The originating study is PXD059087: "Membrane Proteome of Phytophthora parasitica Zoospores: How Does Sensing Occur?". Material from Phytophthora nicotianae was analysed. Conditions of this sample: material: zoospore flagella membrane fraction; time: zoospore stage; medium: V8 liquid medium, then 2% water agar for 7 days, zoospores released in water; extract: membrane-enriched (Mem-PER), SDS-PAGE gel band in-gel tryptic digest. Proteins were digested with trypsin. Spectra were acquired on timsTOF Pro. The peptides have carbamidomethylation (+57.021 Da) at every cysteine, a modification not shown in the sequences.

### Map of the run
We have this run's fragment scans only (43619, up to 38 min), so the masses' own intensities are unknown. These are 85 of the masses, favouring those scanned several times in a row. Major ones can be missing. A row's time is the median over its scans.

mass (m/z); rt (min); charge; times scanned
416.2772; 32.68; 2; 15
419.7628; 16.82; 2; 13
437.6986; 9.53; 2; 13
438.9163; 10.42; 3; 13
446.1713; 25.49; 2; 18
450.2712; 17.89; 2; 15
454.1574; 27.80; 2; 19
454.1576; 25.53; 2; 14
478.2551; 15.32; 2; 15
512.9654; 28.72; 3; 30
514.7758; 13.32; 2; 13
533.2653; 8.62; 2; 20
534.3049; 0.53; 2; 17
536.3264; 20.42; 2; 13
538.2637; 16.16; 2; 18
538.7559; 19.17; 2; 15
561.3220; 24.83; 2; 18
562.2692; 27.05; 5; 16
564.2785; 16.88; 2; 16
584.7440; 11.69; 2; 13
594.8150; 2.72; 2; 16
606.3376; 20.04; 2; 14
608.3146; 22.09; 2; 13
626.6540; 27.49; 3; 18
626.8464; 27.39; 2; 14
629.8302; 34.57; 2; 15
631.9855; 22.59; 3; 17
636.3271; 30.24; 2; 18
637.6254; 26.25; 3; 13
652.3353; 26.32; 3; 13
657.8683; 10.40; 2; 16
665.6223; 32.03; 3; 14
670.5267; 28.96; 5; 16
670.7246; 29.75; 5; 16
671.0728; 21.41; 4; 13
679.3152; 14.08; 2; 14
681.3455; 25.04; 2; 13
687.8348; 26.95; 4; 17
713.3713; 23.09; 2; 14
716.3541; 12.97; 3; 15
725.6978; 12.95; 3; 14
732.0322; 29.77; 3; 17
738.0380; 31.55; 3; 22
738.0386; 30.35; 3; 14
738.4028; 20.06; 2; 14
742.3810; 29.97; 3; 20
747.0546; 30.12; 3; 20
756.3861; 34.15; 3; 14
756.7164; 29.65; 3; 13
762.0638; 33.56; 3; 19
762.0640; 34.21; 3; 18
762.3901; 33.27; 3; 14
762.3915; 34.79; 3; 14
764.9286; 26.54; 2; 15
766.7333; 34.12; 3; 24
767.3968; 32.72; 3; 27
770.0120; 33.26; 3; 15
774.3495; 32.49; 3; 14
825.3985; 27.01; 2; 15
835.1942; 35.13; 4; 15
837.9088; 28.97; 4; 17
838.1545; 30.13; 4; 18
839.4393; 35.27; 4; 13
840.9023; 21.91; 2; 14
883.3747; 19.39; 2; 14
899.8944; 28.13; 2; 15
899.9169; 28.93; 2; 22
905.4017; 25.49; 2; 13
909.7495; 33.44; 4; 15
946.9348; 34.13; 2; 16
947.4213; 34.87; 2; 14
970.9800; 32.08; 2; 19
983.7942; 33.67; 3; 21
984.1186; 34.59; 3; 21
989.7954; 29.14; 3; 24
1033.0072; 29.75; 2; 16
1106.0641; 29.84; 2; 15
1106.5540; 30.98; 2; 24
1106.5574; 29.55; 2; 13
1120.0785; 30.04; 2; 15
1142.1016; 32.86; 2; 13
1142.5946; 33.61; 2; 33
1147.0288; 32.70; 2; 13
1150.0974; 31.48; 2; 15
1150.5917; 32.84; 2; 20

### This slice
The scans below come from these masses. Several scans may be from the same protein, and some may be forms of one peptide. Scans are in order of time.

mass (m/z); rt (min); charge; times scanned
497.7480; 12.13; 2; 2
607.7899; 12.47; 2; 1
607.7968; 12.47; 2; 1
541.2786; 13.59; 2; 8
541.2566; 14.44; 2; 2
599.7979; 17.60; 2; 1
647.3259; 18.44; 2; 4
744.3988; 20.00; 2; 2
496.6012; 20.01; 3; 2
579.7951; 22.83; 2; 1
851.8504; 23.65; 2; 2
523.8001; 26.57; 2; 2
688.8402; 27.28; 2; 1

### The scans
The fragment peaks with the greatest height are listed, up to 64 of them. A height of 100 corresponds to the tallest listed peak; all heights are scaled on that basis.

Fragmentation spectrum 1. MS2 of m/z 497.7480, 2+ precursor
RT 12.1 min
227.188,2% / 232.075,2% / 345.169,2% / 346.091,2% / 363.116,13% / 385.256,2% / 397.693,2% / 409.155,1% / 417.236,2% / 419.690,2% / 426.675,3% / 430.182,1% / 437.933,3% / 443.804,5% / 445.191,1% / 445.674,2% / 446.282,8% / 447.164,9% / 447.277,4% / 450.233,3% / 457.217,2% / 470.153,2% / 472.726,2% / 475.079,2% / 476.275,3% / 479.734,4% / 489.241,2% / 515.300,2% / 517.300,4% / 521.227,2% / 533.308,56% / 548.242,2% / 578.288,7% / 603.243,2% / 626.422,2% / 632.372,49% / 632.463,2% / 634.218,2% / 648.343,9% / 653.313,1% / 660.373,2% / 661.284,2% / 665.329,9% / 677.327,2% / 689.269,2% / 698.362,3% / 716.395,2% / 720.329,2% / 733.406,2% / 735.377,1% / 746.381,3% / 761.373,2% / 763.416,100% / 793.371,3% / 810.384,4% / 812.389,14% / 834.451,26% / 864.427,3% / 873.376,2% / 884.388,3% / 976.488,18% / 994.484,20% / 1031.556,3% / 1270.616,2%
Best hit: CAMVSGTIR
Chance of being right: 0.99
Other possibilities: none found
Protein: Elongin-C (AM587_10006653, W2IR84)
Peaks accounted for:
ion	m/z
b2	232.08
b3	363.12
y5-H2O	515.30
y5	533.31
y6	632.37
b7-H2O	689.27
y7-NH3	746.38
y7	763.42
y8	834.45
prec	994.48

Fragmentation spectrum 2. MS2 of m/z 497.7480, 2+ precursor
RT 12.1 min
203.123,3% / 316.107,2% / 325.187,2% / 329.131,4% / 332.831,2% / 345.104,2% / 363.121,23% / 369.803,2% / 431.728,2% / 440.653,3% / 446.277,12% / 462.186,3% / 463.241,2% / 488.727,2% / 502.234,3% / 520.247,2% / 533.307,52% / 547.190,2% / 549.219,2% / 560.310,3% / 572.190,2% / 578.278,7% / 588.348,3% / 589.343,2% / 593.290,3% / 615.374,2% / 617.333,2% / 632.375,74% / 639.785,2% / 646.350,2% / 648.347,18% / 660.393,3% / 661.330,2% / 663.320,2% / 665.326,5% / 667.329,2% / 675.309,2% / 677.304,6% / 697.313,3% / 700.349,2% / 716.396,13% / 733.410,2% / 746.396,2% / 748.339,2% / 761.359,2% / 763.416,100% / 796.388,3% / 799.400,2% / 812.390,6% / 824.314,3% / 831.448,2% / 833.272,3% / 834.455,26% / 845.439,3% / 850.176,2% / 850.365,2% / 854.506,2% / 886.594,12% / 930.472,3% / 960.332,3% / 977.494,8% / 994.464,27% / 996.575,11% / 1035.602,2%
Same precursor as scan 1 and at about the same time. The peaks in common include scan 1's b3, y5, y6, y7 and y8.
Best hit: CAMVSGTIR
Chance of being right: 0.99
Other possibilities: none found
Protein: Elongin-C (AM587_10006653, W2IR84)
Peaks accounted for:
ion	m/z
b3-H2O	345.10
b3	363.12
y4	446.28
b4	462.19
y5	533.31
b5	549.22
y6	632.38
y7-NH3	746.40
y7	763.42
y8	834.46

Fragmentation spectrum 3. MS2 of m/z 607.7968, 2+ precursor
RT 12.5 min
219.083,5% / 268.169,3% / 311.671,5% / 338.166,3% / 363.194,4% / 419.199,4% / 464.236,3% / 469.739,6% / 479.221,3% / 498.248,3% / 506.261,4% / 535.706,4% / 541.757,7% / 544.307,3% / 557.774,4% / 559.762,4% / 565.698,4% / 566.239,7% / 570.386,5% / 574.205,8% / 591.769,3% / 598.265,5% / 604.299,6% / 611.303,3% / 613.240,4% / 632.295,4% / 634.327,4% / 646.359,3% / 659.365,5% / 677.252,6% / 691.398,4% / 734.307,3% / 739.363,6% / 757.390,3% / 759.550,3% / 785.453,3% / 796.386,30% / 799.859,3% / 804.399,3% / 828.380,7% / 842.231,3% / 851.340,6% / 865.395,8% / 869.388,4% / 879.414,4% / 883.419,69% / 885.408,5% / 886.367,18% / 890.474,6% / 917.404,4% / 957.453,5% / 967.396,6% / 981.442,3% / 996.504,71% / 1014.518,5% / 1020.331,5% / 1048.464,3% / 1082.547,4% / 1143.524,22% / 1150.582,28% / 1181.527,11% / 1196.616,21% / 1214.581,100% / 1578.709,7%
Best hit: AM(ox)LSGQFTESK
Chance of being right: 0.99
Other possibilities: none found
Protein: Elongin-C (AM587_10006653, W2IR84)
Peaks accounted for:
ion	m/z
b2	219.08
b3-CH4SO	268.17
y3	363.19
b4	419.20
y4	464.24
y5	611.30
b7-NH3	734.31
y6	739.36
y7	796.39
y8-H2O	865.40
y8	883.42
b9	981.44
y9	996.50
y10	1143.52
prec	1214.58

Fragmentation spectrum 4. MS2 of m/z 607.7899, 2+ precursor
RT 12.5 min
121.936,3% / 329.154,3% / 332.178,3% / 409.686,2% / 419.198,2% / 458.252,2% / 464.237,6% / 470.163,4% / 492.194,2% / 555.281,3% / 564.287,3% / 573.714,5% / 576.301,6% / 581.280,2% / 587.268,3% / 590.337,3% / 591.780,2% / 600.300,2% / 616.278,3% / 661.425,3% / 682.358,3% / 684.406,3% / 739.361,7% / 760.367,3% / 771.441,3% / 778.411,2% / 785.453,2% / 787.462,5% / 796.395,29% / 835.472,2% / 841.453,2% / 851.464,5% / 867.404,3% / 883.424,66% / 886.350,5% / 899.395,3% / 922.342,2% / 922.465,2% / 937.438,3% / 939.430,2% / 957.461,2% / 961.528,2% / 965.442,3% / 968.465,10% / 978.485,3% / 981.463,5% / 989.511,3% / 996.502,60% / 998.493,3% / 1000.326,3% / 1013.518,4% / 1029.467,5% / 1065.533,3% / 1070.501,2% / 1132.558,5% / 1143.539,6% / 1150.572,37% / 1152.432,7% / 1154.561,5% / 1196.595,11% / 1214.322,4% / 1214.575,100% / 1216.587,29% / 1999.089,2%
The same precursor as scan 3 and at about the same time. Recurring here: scan 3's b4, y4, y6, y7, y8, y9 and y10.
Best hit: AM(ox)LSGQFTESK
Chance of being right: 0.99
Other possibilities: none found
Protein: Elongin-C (AM587_10006653, W2IR84)
Peaks accounted for:
ion	m/z
b4	419.20
y4	464.24
y6	739.36
y7	796.40
y8	883.42
y9-H2O	978.49
y9	996.50
y10	1143.54
prec	1214.58

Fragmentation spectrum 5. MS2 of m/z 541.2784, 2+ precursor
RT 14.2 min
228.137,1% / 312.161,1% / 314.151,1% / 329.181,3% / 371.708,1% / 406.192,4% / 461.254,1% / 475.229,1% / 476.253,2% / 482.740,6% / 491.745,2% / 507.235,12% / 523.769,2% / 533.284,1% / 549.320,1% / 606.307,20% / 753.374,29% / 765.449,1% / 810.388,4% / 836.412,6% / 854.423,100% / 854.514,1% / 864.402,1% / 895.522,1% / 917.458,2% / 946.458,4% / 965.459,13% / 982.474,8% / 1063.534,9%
Best hit: VQTFVTACR
Chance of being right: 0.99
Other possibilities: none found
Protein: arginine--tRNA ligase (AM587_10016603, A0A0W8CVB7)
Peaks accounted for:
ion	m/z
b2	228.14
b3-NH3	312.16
b3	329.18
y3	406.19
b4	476.25
y8-H2O^2	482.74
y8^2	491.75
y4	507.24
y5	606.31
y6	753.37
y7-H2O	836.41
y7	854.42
y8-NH3	965.46
y8	982.47

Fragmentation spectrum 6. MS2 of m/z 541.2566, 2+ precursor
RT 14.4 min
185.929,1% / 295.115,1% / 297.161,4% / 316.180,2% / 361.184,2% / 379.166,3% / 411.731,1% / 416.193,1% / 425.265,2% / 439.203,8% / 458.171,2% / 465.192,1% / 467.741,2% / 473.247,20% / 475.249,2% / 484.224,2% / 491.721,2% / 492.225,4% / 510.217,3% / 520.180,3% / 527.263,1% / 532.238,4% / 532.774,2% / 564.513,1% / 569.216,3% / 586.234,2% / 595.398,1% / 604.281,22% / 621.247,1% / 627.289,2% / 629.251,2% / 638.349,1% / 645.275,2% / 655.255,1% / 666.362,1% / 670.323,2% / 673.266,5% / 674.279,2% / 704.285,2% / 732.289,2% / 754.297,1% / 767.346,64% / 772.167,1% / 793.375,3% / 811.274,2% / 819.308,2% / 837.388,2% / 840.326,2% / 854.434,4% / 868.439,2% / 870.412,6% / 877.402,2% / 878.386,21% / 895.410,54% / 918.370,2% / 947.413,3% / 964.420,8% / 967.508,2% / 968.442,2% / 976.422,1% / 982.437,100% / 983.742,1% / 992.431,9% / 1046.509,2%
Best hit: VSQYMYYK
Chance of being right: 0.99
Other possibilities: none found
Protein: Elongin-C (AM587_10006653, W2IR84)
Peaks accounted for:
ion	m/z
b3-H2O	297.16
y3	473.25
y7^2	491.72
int(QYMY)	586.23
y4	604.28
y5	767.35
y6-NH3	878.39
y6	895.41
b7-NH3	918.37
y7-H2O	964.42
y7	982.44

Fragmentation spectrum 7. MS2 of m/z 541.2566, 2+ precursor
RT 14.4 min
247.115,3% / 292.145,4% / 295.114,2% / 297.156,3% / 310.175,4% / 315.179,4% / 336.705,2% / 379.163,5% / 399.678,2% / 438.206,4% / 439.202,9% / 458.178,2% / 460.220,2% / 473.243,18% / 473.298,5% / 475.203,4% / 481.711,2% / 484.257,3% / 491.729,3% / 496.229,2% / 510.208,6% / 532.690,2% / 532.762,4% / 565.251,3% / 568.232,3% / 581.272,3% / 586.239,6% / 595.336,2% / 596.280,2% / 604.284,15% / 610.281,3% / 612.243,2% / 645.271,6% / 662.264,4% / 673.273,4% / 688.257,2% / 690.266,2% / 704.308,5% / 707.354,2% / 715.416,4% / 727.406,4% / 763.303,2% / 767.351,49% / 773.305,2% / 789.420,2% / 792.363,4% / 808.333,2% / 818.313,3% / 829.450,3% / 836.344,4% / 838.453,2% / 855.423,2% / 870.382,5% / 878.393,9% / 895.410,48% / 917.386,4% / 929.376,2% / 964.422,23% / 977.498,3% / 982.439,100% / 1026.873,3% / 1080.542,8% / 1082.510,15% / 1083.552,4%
The same precursor as scan 6 and at about the same time. The peaks in common include that scan's y3, y4, y5, y6, y7 and y7^2.
Best hit: VSQYMYYK
Chance of being right: 0.99
Other possibilities: none found
Protein: Elongin-C (AM587_10006653, W2IR84)
Peaks accounted for:
ion	m/z
int(YM)	295.11
b3-H2O	297.16
y2	310.18
int(SQY)	379.16
int(YMY)	458.18
b4-H2O	460.22
y3	473.24
y7^2	491.73
int(SQYM)	510.21
int(QYMY)	586.24
y4	604.28
y5	767.35
y6-NH3	878.39
y6	895.41
b7-H2O	917.39
y7-H2O	964.42
y7	982.44

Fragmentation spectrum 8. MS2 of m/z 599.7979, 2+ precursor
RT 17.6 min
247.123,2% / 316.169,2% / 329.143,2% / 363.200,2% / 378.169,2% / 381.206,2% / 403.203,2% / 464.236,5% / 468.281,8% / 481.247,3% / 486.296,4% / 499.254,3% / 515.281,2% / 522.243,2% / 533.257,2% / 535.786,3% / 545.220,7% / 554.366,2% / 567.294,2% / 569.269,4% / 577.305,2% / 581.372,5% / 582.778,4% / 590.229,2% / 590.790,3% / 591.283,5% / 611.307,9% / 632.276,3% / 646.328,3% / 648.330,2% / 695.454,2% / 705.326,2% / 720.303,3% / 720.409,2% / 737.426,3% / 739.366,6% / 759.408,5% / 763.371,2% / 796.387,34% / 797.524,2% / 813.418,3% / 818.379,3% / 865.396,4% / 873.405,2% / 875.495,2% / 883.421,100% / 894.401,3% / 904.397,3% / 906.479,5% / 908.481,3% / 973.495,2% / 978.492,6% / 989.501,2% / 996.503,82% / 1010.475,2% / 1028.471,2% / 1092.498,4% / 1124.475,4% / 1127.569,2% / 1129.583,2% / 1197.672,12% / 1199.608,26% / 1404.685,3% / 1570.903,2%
Relative to scan 4, the neutral mass is about 15.98 Da lighter. The peaks in common include that scan's y4, y6, y7, y8 and y9. Moved by the same mass: scan 4's b4 to 403.20.
Best hit: AMLSGQFTESK
Chance of being right: 0.99
Other possibilities: none found
Protein: Elongin-C (AM587_10006653, W2IR84)
Peaks accounted for:
ion	m/z
b3	316.17
int(FTE)	378.17
b4	403.20
y4	464.24
prec-H2O^2	590.79
prec-NH3^2	591.28
y5	611.31
y6	739.37
y7	796.39
y8	883.42
y9-H2O	978.49
y9	996.50

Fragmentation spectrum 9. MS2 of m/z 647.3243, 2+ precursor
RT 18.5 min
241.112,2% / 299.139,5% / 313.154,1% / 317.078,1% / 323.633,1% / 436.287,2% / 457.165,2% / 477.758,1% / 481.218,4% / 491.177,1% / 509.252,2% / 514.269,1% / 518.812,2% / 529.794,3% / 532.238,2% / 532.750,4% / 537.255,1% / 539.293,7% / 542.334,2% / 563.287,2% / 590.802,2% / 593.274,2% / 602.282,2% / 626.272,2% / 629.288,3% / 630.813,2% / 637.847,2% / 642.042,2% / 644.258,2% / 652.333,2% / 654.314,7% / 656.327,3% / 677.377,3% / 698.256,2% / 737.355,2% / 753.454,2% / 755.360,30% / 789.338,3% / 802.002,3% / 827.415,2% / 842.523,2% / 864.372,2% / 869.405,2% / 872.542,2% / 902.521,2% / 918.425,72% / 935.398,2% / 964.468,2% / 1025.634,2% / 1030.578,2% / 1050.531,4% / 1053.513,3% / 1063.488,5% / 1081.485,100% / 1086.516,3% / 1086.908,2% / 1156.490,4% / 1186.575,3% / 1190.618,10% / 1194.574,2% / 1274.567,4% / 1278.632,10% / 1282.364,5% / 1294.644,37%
Best hit: VIYYTDYTQK
Chance of being right: 0.99
Other possibilities: none found
Protein: arginine--tRNA ligase (AM587_10016603, A0A0W8CVB7)
Peaks accounted for:
ion	m/z
y8-H2O^2	532.24
b4	539.29
y5	654.31
b6-H2O	737.36
b6	755.36
b7	918.43
y8-H2O	1063.49
y8	1081.49
y9	1194.57

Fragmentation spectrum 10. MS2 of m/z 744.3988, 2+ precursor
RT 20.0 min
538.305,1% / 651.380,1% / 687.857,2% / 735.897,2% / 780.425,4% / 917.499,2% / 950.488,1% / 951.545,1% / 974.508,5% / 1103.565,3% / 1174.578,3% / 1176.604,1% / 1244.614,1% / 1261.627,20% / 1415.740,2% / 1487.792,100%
Best hit: LISAEGHEIYISR
Chance of being right: 0.99
Other possibilities: none found
Protein: Elongin-C (AM587_10006653, W2IR84)
Peaks accounted for:
ion	m/z
y4	538.31
y5	651.38
y12^2	687.86
prec-NH3^2	735.90
y6	780.43
y7	917.50
b9	950.49
y8	974.51
y9	1103.57
y10	1174.58
y11-NH3	1244.61
y11	1261.63
prec	1487.79

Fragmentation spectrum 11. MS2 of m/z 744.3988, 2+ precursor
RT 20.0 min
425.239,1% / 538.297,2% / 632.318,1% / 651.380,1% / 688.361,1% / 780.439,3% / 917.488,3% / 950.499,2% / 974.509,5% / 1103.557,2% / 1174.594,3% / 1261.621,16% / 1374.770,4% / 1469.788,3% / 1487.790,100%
The same precursor as scan 10 and at about the same time. Shared peaks include that scan's y4, y5, y6, y7, y8, y9, y10 and y11.
Best hit: LISAEGHEIYISR
Chance of being right: 0.99
Other possibilities: none found
Protein: Elongin-C (AM587_10006653, W2IR84)
Peaks accounted for:
ion	m/z
y4	538.30
y5	651.38
y6	780.44
y7	917.49
b9	950.50
y8	974.51
y9	1103.56
y10	1174.59
y11	1261.62
prec	1487.79

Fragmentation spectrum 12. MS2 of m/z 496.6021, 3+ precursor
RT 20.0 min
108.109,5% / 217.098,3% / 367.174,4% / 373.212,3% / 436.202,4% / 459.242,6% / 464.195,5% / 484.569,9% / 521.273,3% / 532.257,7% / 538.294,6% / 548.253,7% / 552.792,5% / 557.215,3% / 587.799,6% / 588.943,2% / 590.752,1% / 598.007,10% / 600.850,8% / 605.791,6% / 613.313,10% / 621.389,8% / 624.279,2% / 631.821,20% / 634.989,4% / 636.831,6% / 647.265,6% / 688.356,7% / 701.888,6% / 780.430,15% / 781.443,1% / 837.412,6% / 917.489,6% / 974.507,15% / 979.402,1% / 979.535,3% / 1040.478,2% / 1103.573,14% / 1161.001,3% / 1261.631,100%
The same neutral mass as scan 10, in a different charge state and at about the same time. Recurring here: that scan's y4, y6, y7, y8 and y11.
Best hit: LISAEGHEIYISR
Chance of being right: 0.99
Other possibilities: none found
Protein: Elongin-C (AM587_10006653, W2IR84)
Peaks accounted for:
ion	m/z
y7^2	459.24
y4-NH3	521.27
y4	538.29
y10^2	587.80
y6	780.43
b8	837.41
y7	917.49
y8	974.51
y11	1261.63

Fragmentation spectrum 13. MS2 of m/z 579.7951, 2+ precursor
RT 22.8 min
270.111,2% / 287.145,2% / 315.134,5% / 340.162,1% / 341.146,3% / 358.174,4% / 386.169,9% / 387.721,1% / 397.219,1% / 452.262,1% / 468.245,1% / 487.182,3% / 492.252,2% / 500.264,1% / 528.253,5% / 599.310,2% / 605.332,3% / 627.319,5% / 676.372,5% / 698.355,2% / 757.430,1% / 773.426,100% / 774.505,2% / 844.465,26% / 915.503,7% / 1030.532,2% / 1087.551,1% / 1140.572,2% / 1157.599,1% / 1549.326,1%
Best hit: AGDAAPALDMVK
Chance of being right: 0.99
Other possibilities: none found
Protein: Elongin-C (AM587_10006653, W2IR84)
Peaks accounted for:
ion	m/z
b4	315.13
a5	358.17
b5	386.17
y4	492.25
int(PALDM)	528.25
y5	605.33
int(PALDMV)	627.32
y6	676.37
y7	773.43
y8	844.47
y9	915.50
y10	1030.53
y11	1087.55

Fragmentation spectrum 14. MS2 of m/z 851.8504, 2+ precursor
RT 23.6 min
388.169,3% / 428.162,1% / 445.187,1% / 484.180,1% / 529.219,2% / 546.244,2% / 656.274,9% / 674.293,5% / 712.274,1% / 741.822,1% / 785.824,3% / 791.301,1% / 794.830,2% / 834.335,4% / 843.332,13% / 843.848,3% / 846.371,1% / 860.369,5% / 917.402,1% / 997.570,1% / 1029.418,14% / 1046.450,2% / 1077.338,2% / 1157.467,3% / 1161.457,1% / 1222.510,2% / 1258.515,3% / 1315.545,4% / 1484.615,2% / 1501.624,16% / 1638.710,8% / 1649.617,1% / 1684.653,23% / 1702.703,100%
Best hit: NSWGTQWGEDGYM(ox)R
Chance of being right: 0.99
Other possibilities: none found
Protein: Cruzipain (AM587_10007846, A0A0W8CS43)
Peaks accounted for:
ion	m/z
b3	388.17
b4-NH3	428.16
b4	445.19
b5	546.24
b6-H2O	656.27
b6	674.29
y13-H2O^2	785.82
y13^2	794.83
y7	843.33
b7	860.37
b8	917.40
y8	1029.42
b9	1046.45
y9	1157.47
b10	1161.46
y10	1258.52
y11	1315.55
y12-NH3	1484.62
y12	1501.62
prec	1702.70

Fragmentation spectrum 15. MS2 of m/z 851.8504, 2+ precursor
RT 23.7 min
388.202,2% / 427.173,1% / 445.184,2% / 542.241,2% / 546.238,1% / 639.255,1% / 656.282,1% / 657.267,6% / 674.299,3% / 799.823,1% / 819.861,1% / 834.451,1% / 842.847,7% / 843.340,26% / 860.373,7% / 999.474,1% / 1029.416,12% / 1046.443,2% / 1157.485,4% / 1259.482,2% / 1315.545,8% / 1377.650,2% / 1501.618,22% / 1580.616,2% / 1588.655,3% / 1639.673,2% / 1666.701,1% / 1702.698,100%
The same precursor as scan 14 and at about the same time. Recurring here: scan 14's b6, b7, b9, y7, y8, y9, y11 and y12.
Best hit: NSWGTQWGEDGYM(ox)R
Chance of being right: 0.99
Other possibilities: none found
Protein: Cruzipain (AM587_10007846, A0A0W8CS43)
Peaks accounted for:
ion	m/z
b4-H2O	427.17
b4	445.18
y4	542.24
b5	546.24
y5-H2O	639.26
b6-H2O	656.28
y5	657.27
b6	674.30
prec-CH4SO^2	819.86
prec-H2O^2	842.85
y7	843.34
b7	860.37
y8	1029.42
b9	1046.44
y9	1157.49
y11	1315.55
y12	1501.62
y13	1588.66
prec	1702.70

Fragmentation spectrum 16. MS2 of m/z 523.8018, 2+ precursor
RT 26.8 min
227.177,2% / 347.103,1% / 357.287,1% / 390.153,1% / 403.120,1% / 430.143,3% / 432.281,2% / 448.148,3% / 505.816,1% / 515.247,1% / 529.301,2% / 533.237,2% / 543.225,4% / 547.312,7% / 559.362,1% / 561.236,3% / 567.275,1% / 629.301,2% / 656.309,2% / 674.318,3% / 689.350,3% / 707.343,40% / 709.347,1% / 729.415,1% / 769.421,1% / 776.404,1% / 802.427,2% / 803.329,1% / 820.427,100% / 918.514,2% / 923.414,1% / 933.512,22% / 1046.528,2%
Best hit: LLLCDATLK
Chance of being right: 0.99
Other possibilities: none found
Protein: arginine--tRNA ligase (AM587_10016603, A0A0W8CVB7)
Peaks accounted for:
ion	m/z
b2	227.18
int(CDA)	347.10
y4	432.28
y5-H2O	529.30
y5	547.31
y6	707.34
y7	820.43
y8	933.51

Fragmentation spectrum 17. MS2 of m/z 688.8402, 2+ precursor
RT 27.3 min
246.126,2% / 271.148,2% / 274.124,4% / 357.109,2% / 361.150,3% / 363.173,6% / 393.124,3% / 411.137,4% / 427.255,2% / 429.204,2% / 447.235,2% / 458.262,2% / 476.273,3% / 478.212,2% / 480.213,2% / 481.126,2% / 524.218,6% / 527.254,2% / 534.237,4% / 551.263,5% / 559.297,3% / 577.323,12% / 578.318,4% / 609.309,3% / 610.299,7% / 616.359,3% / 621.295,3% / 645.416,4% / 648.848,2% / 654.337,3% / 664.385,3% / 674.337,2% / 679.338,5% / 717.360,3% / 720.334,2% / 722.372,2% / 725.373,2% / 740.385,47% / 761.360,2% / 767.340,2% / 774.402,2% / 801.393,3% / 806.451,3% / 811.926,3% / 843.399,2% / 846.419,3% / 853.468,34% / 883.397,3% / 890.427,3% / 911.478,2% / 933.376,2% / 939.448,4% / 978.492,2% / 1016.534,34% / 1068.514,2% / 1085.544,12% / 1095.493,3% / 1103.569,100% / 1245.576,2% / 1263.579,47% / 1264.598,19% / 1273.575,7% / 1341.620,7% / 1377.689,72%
Best hit: LCSYLYTISEK
Chance of being right: 0.99
Other possibilities: none found
Protein: arginine--tRNA ligase (AM587_10016603, A0A0W8CVB7)
Peaks accounted for:
ion	m/z
a2	246.13
b2	274.12
b3	361.15
int(CSY-H2O)	393.12
int(CSY)	411.14
y4-H2O	458.26
y4	476.27
b4	524.22
int(SYLY)	527.25
y5	577.32
y6-H2O	722.37
y6	740.39
y7	853.47
b7-H2O	883.40
y8	1016.53
y9-H2O	1085.54
y9	1103.57
y10-H2O	1245.58
y10	1263.58

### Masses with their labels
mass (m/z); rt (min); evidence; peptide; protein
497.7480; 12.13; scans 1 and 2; CAMVSGTIR; Elongin-C (W2IR84)
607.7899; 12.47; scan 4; AM(ox)LSGQFTESK; Elongin-C (W2IR84)
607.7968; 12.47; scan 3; AM(ox)LSGQFTESK; Elongin-C (W2IR84)
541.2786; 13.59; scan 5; VQTFVTACR; arginine--tRNA ligase (A0A0W8CVB7)
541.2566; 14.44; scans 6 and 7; VSQYMYYK; Elongin-C (W2IR84)
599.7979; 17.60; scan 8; AMLSGQFTESK; Elongin-C (W2IR84)
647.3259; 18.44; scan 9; VIYYTDYTQK; arginine--tRNA ligase (A0A0W8CVB7)
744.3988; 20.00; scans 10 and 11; LISAEGHEIYISR; Elongin-C (W2IR84)
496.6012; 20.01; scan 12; LISAEGHEIYISR; Elongin-C (W2IR84)
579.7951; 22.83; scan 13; AGDAAPALDMVK; Elongin-C (W2IR84)
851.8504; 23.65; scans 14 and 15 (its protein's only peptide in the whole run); NSWGTQWGEDGYM(ox)R; Cruzipain (A0A0W8CS43) (rests on one peptide)
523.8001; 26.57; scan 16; LLLCDATLK; arginine--tRNA ligase (A0A0W8CVB7)
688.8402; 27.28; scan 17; LCSYLYTISEK; arginine--tRNA ligase (A0A0W8CVB7)

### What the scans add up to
- Scans 1, 2, 3, 4, 6, 7, 8, 10, 11, 12 and 13: 5 peptides of Elongin-C (AM587_10006653, W2IR84). These scans cover residues 5-29, 31-50 and 66-73 of its 105 residues.
- Scans 5, 9, 16 and 17: 4 peptides of arginine--tRNA ligase (AM587_10016603, A0A0W8CVB7). These scans cover residues 563-572, 760-779 and 790-798 of its 815 residues.